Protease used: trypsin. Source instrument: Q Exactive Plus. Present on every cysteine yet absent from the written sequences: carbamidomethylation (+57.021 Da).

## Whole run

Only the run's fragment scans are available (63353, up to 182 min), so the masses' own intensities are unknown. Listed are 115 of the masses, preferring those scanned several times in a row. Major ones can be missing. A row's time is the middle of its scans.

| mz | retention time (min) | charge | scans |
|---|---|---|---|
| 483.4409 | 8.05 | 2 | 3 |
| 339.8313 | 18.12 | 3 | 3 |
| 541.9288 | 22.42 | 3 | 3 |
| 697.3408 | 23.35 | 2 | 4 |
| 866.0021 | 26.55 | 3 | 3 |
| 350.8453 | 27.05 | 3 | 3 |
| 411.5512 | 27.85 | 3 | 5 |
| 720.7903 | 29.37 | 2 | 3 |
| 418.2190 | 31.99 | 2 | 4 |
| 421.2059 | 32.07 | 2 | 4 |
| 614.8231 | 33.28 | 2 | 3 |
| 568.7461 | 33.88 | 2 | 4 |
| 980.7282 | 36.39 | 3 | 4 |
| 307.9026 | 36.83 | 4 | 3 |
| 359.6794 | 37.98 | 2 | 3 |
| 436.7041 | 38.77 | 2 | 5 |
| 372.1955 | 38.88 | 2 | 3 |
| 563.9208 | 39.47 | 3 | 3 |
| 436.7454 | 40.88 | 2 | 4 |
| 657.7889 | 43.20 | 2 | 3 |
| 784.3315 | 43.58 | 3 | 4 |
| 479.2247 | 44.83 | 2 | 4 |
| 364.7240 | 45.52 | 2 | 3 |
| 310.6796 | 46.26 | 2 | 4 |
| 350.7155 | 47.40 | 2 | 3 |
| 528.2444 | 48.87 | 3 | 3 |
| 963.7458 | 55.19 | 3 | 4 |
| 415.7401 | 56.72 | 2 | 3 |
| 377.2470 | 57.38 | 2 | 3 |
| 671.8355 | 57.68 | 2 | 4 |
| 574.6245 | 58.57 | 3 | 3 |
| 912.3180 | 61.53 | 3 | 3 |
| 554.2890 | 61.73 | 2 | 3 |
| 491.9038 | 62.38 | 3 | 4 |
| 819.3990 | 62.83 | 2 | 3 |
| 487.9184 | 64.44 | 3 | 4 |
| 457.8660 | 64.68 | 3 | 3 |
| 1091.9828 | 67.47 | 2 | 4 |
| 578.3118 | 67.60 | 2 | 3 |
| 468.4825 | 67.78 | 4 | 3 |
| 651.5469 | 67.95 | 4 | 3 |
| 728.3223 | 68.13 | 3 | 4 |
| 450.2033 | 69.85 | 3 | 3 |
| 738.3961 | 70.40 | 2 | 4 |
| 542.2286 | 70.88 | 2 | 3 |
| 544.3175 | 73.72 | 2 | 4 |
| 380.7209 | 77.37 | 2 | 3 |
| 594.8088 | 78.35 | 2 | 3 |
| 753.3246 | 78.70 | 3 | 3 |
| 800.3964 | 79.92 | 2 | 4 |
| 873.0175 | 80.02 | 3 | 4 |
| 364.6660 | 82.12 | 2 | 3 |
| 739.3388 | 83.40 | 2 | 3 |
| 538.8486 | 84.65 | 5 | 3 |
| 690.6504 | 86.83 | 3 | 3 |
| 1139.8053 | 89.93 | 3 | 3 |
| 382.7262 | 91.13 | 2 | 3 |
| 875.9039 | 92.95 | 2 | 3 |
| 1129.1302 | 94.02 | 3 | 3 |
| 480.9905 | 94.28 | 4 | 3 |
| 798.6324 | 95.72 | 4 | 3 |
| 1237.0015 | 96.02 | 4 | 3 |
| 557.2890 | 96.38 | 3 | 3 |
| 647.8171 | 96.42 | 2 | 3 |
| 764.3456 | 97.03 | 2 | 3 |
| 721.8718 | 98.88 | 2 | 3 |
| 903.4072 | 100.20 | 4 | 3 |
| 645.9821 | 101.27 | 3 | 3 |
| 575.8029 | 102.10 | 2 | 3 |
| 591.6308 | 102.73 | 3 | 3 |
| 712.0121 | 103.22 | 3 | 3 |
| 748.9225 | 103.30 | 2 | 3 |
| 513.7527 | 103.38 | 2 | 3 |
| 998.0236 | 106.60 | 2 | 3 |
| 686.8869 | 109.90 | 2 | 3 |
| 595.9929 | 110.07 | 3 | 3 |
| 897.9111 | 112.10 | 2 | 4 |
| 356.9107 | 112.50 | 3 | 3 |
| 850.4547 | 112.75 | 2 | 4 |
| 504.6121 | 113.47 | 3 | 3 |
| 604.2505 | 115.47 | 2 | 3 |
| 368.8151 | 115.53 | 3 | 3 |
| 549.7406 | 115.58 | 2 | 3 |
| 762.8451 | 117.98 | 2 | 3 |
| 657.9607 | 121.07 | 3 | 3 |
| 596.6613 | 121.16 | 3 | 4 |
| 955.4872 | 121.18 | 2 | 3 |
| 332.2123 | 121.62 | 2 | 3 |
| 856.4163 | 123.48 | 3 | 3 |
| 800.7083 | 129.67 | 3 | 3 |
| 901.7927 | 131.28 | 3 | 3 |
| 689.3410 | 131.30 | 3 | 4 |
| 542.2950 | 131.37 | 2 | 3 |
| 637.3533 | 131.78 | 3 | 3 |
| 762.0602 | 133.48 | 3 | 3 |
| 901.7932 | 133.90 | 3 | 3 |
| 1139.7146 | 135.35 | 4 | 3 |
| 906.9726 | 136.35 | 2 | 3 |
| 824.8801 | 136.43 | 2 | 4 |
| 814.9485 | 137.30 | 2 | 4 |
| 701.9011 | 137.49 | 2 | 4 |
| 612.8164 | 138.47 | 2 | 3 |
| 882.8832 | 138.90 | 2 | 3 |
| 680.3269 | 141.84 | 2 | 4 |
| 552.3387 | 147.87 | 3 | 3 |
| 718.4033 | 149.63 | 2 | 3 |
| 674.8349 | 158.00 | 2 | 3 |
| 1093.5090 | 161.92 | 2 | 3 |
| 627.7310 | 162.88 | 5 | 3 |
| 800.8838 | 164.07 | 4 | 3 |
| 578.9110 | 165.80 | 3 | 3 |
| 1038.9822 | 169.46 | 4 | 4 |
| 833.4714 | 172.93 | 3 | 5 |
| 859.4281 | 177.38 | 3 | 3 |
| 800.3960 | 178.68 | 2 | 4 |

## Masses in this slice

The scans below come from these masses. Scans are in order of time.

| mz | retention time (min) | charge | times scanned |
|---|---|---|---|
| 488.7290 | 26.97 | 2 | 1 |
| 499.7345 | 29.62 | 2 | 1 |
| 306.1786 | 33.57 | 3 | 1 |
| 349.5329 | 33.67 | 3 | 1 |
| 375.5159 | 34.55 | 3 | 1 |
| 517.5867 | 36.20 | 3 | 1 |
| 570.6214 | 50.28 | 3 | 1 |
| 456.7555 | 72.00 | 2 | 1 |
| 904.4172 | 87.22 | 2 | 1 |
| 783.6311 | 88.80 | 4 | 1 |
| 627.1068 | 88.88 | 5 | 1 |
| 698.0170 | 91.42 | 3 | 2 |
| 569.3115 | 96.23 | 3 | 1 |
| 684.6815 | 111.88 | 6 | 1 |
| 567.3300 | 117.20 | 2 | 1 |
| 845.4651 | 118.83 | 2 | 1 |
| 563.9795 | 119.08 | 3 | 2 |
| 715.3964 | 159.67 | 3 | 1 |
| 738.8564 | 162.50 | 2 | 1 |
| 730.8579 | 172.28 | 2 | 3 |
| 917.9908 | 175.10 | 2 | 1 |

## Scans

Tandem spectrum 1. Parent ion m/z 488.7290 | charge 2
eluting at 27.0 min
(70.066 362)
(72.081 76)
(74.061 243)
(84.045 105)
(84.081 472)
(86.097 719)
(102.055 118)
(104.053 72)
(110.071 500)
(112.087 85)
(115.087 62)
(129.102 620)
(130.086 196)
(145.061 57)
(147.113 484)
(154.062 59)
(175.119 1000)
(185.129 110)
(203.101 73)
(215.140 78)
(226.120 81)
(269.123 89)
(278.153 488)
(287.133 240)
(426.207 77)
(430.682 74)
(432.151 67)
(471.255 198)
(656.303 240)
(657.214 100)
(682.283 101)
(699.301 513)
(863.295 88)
Rank 1: none found

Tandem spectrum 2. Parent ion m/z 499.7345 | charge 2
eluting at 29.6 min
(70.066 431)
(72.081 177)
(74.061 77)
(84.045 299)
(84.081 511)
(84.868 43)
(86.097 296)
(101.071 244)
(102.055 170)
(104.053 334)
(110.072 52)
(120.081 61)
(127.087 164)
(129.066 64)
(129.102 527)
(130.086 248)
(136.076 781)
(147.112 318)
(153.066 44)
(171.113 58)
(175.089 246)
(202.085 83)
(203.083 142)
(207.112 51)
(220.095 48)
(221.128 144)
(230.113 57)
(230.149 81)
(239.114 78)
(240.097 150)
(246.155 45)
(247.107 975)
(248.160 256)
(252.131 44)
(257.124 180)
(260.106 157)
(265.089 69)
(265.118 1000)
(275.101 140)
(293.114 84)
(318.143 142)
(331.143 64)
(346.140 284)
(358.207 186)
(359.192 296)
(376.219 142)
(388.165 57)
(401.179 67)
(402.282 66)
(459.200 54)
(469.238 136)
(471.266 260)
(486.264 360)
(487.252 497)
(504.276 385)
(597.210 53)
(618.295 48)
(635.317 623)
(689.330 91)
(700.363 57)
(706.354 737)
Rank 1: EYAMQQTK (confident)
Labelled peaks:
ion	m/z
a2	265.118
immonium Y	136.076
y6	706.354
y5	635.317
y1-18	129.102
immonium K-17	84.081
y4-17	487.252
y4	504.276
y4-18	486.264
immonium M	104.053
y1	147.112
immonium E-18	84.045
y3-17	359.192
b3-18	346.140
y2	248.160
y1-17	130.086
int(AM-28)	175.089
immonium Q	101.071
y3-18	358.207
int(QQ)	257.124
a1	102.055
int(MQ)	260.106
int(AM)	203.083
y3	376.219
b2-18	275.101
y6-17	689.330
b2	293.114
y2-18	230.149
immonium T	74.061
int(AMQ)	331.143
int(QT)	230.113
int(MQQ)	388.165
int(AMQQ)	459.200
y5-17	618.295

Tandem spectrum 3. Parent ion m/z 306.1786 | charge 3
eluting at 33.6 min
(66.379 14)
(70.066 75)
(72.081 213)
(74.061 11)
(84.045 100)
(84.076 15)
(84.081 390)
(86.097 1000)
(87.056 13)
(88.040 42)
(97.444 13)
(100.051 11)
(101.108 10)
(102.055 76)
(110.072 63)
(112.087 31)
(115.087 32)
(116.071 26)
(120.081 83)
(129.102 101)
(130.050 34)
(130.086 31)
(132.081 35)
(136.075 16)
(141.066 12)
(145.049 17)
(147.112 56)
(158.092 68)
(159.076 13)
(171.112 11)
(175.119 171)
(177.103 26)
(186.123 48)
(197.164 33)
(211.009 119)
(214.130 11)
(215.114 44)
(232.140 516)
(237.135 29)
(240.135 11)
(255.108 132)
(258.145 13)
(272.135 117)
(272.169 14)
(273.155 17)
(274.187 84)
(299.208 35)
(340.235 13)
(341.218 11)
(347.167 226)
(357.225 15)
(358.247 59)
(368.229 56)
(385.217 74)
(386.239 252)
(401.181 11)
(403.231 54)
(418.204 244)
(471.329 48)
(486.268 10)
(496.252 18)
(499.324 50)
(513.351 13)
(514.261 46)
Rank 1: KGSLLADGR (confident)
Labelled peaks:
ion	m/z
immonium L/I	86.097
y2	232.140
immonium K-17	84.081
b4	386.239
y4	418.204
y3	347.167
y1	175.119
y1-17	158.092
a4	358.247
b4-18	368.229
b5	499.324
b2	186.123
a5	471.329
y5-17	514.261
y2-17	215.114
immonium D	88.040
immonium R-17	112.087
b3	273.155
int(GSL)	258.145
int(GSL-18)	240.135
y2-18	214.130
y4-17	401.181
a1	101.108

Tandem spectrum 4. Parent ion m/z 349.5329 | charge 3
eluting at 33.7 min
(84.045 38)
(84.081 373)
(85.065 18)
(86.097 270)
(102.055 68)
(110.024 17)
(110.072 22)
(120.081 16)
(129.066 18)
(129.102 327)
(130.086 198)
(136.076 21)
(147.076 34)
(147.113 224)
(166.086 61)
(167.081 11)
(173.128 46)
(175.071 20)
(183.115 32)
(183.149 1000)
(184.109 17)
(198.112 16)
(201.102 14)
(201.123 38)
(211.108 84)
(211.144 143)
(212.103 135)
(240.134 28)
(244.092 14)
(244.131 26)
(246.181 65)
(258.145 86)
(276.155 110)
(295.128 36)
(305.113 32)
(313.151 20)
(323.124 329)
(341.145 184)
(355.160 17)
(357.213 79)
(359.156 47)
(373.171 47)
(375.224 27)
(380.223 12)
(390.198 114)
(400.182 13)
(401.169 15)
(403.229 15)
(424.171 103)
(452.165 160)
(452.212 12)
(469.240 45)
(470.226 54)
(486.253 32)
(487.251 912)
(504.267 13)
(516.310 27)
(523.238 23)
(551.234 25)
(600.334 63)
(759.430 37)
Rank 1: SSIDKLNAAK (leaning)
Labelled peaks:
ion	m/z
immonium K-17	84.081
y1-18	129.102
immonium L/I	86.097
y1	147.113
y1-17	130.086
y2-17	201.123
y7	759.430
a2	147.076
y5	516.310
b2	175.071
y4	403.229
y7^2	380.223

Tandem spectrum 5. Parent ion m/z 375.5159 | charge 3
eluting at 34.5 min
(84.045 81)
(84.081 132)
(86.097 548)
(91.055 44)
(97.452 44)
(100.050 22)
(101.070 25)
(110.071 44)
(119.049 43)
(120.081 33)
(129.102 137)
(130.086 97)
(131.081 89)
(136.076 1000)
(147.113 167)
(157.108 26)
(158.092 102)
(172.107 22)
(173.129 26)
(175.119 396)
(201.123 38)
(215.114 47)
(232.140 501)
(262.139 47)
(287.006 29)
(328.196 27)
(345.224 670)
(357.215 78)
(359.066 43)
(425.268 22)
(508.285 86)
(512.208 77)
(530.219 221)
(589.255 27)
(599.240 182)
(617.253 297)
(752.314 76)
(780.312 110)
Rank 1: EREDSYLGR (confident)
Labelled peaks:
ion	m/z
immonium Y	136.076
y3	345.224
immonium L/I	86.097
y2	232.140
y1	175.119
b5	617.253
b4	530.219
b5-18	599.240
b6	780.312
y1-17	158.092
y4	508.285
immonium E-18	84.045
b4-18	512.208
a6	752.314
y2-17	215.114
a5	589.255
y3-17	328.196
y1-18	157.108

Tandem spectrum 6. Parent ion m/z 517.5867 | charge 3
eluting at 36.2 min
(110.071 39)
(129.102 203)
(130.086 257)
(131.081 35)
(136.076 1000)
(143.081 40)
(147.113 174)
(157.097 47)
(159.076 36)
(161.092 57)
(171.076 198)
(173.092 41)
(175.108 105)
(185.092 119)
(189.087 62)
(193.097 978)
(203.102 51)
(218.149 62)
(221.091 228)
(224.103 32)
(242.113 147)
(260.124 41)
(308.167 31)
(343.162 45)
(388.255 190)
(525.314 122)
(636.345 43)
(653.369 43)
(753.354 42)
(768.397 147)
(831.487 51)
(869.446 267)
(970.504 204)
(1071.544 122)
Rank 1: GYTSATTTDQHGLAK (confident)
Labelled peaks:
ion	m/z
immonium Y	136.076
a2	193.097
y8	869.446
y1-17	130.086
b2	221.091
y9	970.504
y1-18	129.102
int(TS-18)	171.076
y4	388.255
y1	147.113
y7	768.397
int(TSA-18)	242.113
y10	1071.544
y5	525.314
int(TT-18)	185.092
int(TT-28)	175.108
int(TS)	189.087
y2	218.149
int(TS-28)	161.092
int(TT)	203.102
y6-17	636.345
y6	653.369
int(TSA)	260.124
int(AT)	173.092
immonium H	110.071
int(SA)	159.076
int(SA-28)	131.081

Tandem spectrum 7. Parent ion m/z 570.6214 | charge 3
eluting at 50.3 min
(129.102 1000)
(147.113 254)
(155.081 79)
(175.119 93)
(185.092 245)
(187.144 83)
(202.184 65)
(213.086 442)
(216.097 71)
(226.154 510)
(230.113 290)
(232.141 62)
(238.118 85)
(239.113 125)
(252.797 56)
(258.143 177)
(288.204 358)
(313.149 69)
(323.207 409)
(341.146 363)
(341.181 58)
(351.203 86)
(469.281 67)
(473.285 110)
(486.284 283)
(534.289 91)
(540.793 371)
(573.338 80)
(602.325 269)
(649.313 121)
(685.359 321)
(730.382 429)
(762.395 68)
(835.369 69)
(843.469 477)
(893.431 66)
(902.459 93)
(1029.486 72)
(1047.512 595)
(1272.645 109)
Rank 1: PDQPPKPGMIDSATQK (confident)
Labelled peaks:
ion	m/z
y1-18	129.102
y10	1047.512
b2	213.086
int(PPK)	323.207
b3	341.146
y13^2	685.359
y1	147.113
a2	185.092
y2-17	258.143
y6	649.313
y12	1272.645
y5	534.289
y10-18	1029.486
a3	313.149
y7	762.395
y8	893.431

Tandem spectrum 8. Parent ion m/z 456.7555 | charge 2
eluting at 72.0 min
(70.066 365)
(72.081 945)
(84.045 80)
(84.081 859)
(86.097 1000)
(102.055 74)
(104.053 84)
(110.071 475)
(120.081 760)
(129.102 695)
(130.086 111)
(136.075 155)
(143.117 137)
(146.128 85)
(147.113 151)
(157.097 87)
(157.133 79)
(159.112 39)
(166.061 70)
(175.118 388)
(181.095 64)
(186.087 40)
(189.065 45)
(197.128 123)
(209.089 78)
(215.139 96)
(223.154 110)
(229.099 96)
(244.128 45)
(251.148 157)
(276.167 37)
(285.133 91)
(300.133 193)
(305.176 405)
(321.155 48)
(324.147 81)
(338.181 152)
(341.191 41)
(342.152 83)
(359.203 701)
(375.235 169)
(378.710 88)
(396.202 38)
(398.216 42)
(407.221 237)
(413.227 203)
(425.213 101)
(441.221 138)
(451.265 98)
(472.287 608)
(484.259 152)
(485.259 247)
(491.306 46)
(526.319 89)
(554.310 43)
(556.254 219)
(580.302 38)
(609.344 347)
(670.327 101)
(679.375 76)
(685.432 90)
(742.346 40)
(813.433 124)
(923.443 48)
Rank 1: VGFHLPSR (confident)
Labelled peaks:
ion	m/z
immonium L/I	86.097
immonium V	72.081
immonium F	120.081
y3	359.203
a2	129.102
y4	472.287
immonium H	110.071
y5^2	305.176
y1	175.118
immonium P	70.066
y5	609.344
y7^2	407.221
a4	413.227
int(HL)	251.148
b4	441.221
y7	813.433
int(HL-28)	223.154
int(FH)	285.133
y6^2	378.710
b2	157.097
int(GFH)	342.152
b5	554.310
y7-18^2	398.216
y3-18	341.191
a3	276.167

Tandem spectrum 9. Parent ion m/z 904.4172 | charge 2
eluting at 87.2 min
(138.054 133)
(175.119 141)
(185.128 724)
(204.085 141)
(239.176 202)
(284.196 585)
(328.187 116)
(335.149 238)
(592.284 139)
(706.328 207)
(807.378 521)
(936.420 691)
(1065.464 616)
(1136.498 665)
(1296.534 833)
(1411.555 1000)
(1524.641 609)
Rank 1: LAVLDCAEETNSAVCR (confident)
Labelled peaks:
ion	m/z
y12	1411.555
y11	1296.534
b2	185.128
y8	936.420
y10	1136.498
y9	1065.464
y13	1524.641
b3	284.196
y7	807.378
y2	335.149
y6	706.328
y1	175.119
y5	592.284
int(VLD)	328.187

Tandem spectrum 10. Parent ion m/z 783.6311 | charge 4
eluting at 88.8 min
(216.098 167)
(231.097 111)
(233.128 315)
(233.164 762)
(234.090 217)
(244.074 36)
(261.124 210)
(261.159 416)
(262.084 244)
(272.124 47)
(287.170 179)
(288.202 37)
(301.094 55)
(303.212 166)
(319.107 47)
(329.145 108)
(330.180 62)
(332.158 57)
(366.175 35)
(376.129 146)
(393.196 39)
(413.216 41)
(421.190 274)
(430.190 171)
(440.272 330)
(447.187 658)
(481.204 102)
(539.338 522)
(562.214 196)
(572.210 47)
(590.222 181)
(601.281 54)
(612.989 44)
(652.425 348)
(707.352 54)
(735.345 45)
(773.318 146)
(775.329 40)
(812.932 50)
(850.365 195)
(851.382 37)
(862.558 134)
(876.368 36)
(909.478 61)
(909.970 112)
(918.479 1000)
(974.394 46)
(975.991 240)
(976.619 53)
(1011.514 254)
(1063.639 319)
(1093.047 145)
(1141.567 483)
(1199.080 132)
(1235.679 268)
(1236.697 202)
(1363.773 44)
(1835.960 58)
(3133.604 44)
Rank 1: FLCTGGVDPYADPNTCKGDSGGPLIVHKR (confident)
Labelled peaks:
ion	m/z
y17^2	918.479
a2	233.164
int(DPYA)	447.187
y4	539.338
y21^2	1141.567
b2	261.159
y5	652.425
y3	440.272
y10	1063.639
int(PY-28)	233.128
b3	421.190
y12	1235.679
y19^2	1011.514
int(CT)	262.084
y18^2	975.991
int(CT-28)	234.090
int(PY)	261.124
b8	850.365
int(NT)	216.098
y2	303.212
int(NTC)	376.129
y20^2	1093.047
y7	862.558
y22^2	1199.080
y17-17^2	909.970
int(GGVD)	329.145
y17-18^2	909.478
y17	1835.960
int(PYA)	332.158
int(CTG-18)	301.094
a7	707.352
y9	976.619
y15^2	812.932
int(CTG)	319.107
int(GVD)	272.124
b7	735.345
y13	1363.773
a3	393.196
int(CT-18)	244.074

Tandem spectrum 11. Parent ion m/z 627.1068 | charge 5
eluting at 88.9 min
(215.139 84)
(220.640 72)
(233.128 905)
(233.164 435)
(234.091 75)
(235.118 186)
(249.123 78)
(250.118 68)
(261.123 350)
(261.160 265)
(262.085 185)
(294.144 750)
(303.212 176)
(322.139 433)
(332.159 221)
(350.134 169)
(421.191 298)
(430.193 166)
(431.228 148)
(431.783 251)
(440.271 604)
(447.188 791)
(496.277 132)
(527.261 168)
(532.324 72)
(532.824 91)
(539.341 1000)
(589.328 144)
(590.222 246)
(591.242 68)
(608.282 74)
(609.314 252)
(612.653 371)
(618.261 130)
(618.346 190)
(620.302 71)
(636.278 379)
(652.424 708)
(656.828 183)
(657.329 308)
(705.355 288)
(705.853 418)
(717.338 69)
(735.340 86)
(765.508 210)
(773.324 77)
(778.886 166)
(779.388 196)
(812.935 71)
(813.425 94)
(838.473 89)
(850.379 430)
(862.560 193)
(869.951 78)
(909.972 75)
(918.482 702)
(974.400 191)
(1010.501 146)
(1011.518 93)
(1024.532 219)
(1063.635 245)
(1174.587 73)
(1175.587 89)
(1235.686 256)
The same neutral mass as scan 10, in a different charge state and at about the same time. The peaks in common include that scan's y4, y5, y7, y10, y12, y15^2, y17^2 and y19^2.
Rank 1: FLCTGGVDPYADPNTCKGDSGGPLIVHKR (confident)
Labelled peaks:
ion	m/z
y4	539.341
int(PY-28)	233.128
int(DPYA)	447.188
y5	652.424
y17^2	918.482
y3	440.271
a2	233.164
b8	850.379
b6	636.278
y17^3	612.653
int(PY)	261.123
b3	421.191
b2	261.160
y12	1235.686
y7^2	431.783
y10	1063.635
int(PYA)	332.159
y6	765.508
y7	862.560
y12^2	618.346
int(CT)	262.085
y2	303.212
int(YAD)	350.134
b6-18	618.261
y19^2	1011.518
y10^2 isotope	532.824
b7	735.340
y16^2	869.951
int(CT-28)	234.091
y17-17^2	909.972
a6	608.282
y10^2	532.324
y3^2	220.640
y15^2	812.935
b7-18	717.338

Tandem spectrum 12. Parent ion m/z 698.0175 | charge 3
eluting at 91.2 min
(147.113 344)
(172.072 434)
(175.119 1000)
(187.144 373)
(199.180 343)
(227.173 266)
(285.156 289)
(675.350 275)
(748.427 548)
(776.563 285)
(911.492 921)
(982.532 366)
Rank 1: LLFQM(+15.99)DSSATAYGSTISKR (fairly confident)
Labelled peaks:
ion	m/z
y1	175.119
y8	911.492
y7	748.427
y9	982.532
a2	199.180
b2	227.173

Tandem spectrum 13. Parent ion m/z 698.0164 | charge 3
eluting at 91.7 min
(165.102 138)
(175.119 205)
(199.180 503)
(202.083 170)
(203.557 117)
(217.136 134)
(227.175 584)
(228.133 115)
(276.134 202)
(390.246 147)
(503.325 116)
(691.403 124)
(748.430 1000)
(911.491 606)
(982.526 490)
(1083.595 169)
Same precursor as scan 12. The peaks in common include that scan's b2, y1, y7, y8 and y9.
Rank 1: LLFQM(+15.99)DSSATAYGSTISKR (confident)
Labelled peaks:
ion	m/z
y7	748.430
y8	911.491
b2	227.175
a2	199.180
y9	982.526
y1	175.119
int(FQ)	276.134
y3	390.246
y6	691.403
y4	503.325

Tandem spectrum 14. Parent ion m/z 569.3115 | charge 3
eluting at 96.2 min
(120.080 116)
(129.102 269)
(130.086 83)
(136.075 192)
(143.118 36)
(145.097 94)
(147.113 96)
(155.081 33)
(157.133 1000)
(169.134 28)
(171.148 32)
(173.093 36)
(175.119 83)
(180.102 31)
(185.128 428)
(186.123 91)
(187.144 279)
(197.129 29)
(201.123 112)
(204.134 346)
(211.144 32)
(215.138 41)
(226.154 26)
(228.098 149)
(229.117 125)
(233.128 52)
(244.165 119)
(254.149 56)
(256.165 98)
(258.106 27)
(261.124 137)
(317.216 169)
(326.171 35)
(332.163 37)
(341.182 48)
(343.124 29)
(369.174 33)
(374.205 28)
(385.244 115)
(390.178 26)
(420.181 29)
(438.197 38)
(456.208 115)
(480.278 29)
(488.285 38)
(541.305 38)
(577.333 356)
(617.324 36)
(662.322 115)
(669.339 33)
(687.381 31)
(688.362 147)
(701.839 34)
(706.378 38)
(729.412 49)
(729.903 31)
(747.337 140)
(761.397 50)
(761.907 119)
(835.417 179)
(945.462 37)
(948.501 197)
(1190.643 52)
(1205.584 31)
Rank 1: ALALM(+15.99)NKLEEPYLGK (confident)
Labelled peaks:
ion	m/z
a2	157.133
b2	185.128
y5	577.333
y2	204.134
y1-18	129.102
y8	948.501
immonium Y	136.075
y7	835.417
y3	317.216
y6-18	688.362
int(LM(+15.99))	261.124
b3	256.165
y1	147.113
y2-18	186.123
y1-17	130.086
y10	1190.643
y13^2	761.397
y6	706.378
int(ALM(+15.99))	332.163
y11^2	669.339
y4	480.278
int(PYL)	374.205
int(M(+15.99)NK)	390.178

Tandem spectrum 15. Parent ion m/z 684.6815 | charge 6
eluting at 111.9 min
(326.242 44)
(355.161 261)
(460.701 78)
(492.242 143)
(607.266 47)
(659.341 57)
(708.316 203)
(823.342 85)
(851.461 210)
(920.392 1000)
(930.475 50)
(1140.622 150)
Rank 1: TVAIHTLDPEKLGQGGVQKVDVPAADLSDQVPDTDSETR selected as M+1 (tentative)
Labelled peaks:
ion	m/z
y8	920.392
int(PAAD)	355.161
b8	851.461
y6	708.316
y4	492.242
y7	823.342
y8^2	460.701
y5	607.266

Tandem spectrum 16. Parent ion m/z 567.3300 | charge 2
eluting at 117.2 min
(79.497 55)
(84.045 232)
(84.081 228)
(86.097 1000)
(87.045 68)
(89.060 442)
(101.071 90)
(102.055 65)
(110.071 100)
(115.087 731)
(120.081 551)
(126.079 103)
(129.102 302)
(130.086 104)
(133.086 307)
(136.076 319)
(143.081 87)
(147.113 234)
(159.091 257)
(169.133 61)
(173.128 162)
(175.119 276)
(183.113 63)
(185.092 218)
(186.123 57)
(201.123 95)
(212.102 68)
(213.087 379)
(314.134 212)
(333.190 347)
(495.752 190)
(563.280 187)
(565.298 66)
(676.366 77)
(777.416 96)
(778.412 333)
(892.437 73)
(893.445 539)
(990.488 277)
Rank 1: not identified

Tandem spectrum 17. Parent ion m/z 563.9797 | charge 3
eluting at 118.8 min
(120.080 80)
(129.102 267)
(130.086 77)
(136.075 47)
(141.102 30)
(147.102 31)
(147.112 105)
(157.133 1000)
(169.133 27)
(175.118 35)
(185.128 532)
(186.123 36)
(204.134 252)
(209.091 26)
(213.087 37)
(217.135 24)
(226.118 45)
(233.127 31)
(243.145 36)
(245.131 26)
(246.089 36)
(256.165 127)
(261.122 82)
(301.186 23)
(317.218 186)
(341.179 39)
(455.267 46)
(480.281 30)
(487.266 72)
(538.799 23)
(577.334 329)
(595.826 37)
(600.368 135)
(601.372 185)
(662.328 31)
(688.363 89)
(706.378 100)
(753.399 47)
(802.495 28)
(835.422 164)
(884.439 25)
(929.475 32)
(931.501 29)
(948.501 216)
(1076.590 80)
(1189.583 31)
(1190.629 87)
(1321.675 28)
Compared with scan 14, this peptide measures about 16.00 Da lighter. Shared peaks include that scan's y2, y3, y4, y5, y6, y7, y8 and y10. Shifted by that mass, divided by the ion's charge: that scan's y13^2 to 753.399.
Rank 1: ALALMNKLEEPYLGK (confident)
Labelled peaks:
ion	m/z
a2	157.133
b2	185.128
y5	577.334
y1-18	129.102
y2	204.134
y8	948.501
y3	317.218
y7	835.422
b3	256.165
y1	147.112
y6	706.378
y6-18	688.363
y10	1190.629
int(PY)	261.122
y9	1076.590
y1-17	130.086
int(LMNK)	487.266
y13^2	753.399
immonium Y	136.075
y10^2	595.826
int(MN)	246.089
y2-18	186.123
int(NK)	243.145
int(PY-28)	233.127
y4	480.281
y11	1321.675
int(LM)	245.131
int(LM-28)	217.135
y9^2	538.799

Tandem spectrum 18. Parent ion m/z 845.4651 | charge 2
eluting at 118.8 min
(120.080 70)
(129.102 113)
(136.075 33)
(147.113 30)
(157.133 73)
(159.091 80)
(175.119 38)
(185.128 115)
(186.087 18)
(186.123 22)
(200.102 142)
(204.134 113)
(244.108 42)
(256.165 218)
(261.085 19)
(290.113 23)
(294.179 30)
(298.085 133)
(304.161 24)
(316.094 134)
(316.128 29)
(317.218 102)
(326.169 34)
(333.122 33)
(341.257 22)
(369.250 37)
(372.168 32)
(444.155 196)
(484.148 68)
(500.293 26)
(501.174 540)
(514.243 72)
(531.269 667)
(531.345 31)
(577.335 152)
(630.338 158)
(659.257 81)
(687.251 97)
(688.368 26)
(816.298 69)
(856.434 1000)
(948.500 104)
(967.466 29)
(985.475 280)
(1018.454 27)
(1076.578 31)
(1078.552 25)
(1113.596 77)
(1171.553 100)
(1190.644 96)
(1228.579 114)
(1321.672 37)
Same neutral mass as scan 17, at another charge and at about the same time. Shared peaks include scan 17's b3, y1, y2, y3, y5, y8, y10 and y11.
Rank 1: ALALMNKLEEPYLGK (confident)
Labelled peaks:
ion	m/z
b3	256.165
y5	577.335
b2	185.128
y2	204.134
y1-18	129.102
y8	948.500
y3	317.218
y10	1190.644
b10	1113.596
a2	157.133
y11	1321.672
b4	369.250
immonium Y	136.075
y1	147.113
y6-18	688.368
b5	500.293
y2-18	186.123
a4	341.257

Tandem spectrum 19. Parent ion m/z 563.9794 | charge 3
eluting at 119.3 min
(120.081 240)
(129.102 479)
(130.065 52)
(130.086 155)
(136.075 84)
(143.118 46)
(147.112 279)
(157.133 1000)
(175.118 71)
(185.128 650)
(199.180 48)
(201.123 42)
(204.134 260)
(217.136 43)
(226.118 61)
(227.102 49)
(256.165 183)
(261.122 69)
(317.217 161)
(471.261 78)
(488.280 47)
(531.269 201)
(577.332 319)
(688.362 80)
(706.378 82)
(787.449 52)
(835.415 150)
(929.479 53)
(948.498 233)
The same neutral mass as scan 18, in a different charge state. Recurring here: scan 18's b2, b3, y1, y2, y3, y5 and y8.
Rank 1: ALALMNKLEEPYLGK (confident)
Labelled peaks:
ion	m/z
a2	157.133
b2	185.128
y1-18	129.102
y5	577.332
y1	147.112
y2	204.134
y8	948.498
b3	256.165
y3	317.217
y1-17	130.086
y7	835.415
immonium Y	136.075
y6	706.378
y6-18	688.362
int(PY)	261.122
int(EP)	227.102

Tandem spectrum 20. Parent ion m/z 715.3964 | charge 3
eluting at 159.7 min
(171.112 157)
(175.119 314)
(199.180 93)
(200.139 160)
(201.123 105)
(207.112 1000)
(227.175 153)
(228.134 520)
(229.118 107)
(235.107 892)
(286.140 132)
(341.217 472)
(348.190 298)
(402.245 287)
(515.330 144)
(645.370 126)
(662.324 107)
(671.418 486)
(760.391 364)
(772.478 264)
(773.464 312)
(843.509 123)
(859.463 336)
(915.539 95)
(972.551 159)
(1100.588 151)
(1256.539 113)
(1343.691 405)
Rank 1: SFLLNLINEQLVDDINKR (confident)
Labelled peaks:
ion	m/z
a2	207.112
b2	235.107
int(LN)	228.134
int(LLN)	341.217
y11	1343.691
y6	760.391
y7	859.463
y1	175.119
b3	348.190
int(LN-28)	200.139
y8	972.551
int(LL)	227.175
y9	1100.588
y5	645.370
int(DI)	229.118
int(DI-28)	201.123
b8	915.539
int(LL-28)	199.180

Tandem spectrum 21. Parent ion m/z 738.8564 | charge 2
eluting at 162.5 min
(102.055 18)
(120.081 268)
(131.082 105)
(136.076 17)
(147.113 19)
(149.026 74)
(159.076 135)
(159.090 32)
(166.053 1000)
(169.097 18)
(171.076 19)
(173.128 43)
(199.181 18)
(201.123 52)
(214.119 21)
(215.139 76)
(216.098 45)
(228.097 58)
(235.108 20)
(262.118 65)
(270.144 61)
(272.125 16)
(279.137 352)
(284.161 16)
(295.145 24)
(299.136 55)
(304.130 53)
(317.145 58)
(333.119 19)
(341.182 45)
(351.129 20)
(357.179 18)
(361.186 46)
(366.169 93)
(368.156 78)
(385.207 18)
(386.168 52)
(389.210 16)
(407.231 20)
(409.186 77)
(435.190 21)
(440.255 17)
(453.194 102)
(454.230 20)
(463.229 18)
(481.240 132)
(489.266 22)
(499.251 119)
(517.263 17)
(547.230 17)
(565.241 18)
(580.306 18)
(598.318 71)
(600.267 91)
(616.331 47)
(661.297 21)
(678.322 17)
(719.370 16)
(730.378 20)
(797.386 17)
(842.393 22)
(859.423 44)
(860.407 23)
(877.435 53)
Rank 1: SAGTSLVNFFSSLM(+15.99) (confident)
Labelled peaks:
ion	m/z
y1	166.053
y2	279.137
immonium F	120.081
b2	159.076
b6-18	499.251
a2	131.082
y4	453.194
y3	366.169
y5	600.267
int(NFF)	409.186
y2-64	215.139
b7-18	598.318
int(NF)	262.118
b4	317.145
b4-18	299.136
b9	877.435
int(SL)	201.123
b5-18	386.168
b7	616.331
int(VNF)	361.186
b3	216.098
b9-18	859.423
int(SL-28)	173.128
int(FF)	295.145
b9-17	860.407
a6	489.266
int(VN)	214.119
y4-18	435.190
int(FS)	235.108
b8	730.378
y1-64	102.055
b6	517.263
y7-64	797.386

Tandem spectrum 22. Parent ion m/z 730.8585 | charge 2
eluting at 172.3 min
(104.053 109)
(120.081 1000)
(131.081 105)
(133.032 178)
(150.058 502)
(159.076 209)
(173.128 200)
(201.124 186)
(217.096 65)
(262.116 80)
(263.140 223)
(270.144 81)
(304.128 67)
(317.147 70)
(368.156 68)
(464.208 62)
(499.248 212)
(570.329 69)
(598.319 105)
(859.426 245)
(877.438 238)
Relative to scan 21, this peptide measures about 16.00 Da lighter. The peaks in common include that scan's b2, b4 and b9. Moved by the same mass: scan 21's y1 to 150.058, y2 to 263.140.
Rank 1: SAGTSLVNFFSSLM (fairly confident)
Labelled peaks:
ion	m/z
immonium F	120.081
y1	150.058
b9-18	859.426
b9	877.438
y2	263.140
b6-18	499.248
b2	159.076
int(SL-28)	173.128
int(SL)	201.124
immonium M	104.053
b7-18	598.319
a2	131.081
int(NF)	262.116
b4	317.147

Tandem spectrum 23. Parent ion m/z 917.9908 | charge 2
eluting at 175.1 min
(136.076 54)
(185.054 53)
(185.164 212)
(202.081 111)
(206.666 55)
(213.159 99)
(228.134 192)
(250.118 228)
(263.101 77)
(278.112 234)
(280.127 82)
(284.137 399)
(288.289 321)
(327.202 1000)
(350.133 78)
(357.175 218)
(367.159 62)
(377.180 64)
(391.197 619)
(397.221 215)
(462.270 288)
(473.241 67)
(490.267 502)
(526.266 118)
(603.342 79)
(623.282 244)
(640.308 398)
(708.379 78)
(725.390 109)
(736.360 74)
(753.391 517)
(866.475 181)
Rank 1: VINYIPWIENIISNF (fairly confident)
Labelled peaks:
ion	m/z
b3	327.202
int(INY)	391.197
int(PWIENI)	753.391
b4	490.267
int(PWIEN)	640.308
a4	462.270
int(IEN)	357.175
int(IPW)	397.221
a2	185.164
int(PWIE)	526.266
b2	213.159
y2	280.127
b5	603.342
y3-17	350.133
y2-17	263.101
b4-17	473.241
y3	367.159
immonium Y	136.076

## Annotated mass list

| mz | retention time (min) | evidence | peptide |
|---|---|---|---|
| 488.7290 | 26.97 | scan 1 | not assigned |
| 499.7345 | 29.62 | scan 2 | EYAMQQTK |
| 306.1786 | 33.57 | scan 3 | KGSLLADGR |
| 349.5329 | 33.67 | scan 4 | SSIDKLNAAK (uncertain) |
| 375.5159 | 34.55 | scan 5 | EREDSYLGR |
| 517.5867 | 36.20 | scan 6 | GYTSATTTDQHGLAK |
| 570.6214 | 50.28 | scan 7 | PDQPPKPGMIDSATQK |
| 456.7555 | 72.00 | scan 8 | VGFHLPSR |
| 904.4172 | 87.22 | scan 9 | LAVLDCAEETNSAVCR |
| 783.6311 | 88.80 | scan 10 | FLCTGGVDPYADPNTCKGDSGGPLIVHKR |
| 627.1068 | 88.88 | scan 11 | FLCTGGVDPYADPNTCKGDSGGPLIVHKR |
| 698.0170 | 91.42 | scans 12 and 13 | LLFQM(+15.99)DSSATAYGSTISKR |
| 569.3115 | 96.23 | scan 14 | ALALM(+15.99)NKLEEPYLGK |
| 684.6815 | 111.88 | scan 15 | TVAIHTLDPEKLGQGGVQKVDVPAADLSDQVPDTDSETR selected as M+1 (uncertain) |
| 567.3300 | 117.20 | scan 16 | not assigned |
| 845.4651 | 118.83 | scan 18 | ALALMNKLEEPYLGK |
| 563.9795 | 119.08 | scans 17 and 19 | ALALMNKLEEPYLGK |
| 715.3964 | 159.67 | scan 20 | SFLLNLINEQLVDDINKR |
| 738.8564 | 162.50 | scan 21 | SAGTSLVNFFSSLM(+15.99) |
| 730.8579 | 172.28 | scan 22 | SAGTSLVNFFSSLM |
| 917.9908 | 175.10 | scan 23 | VINYIPWIENIISNF |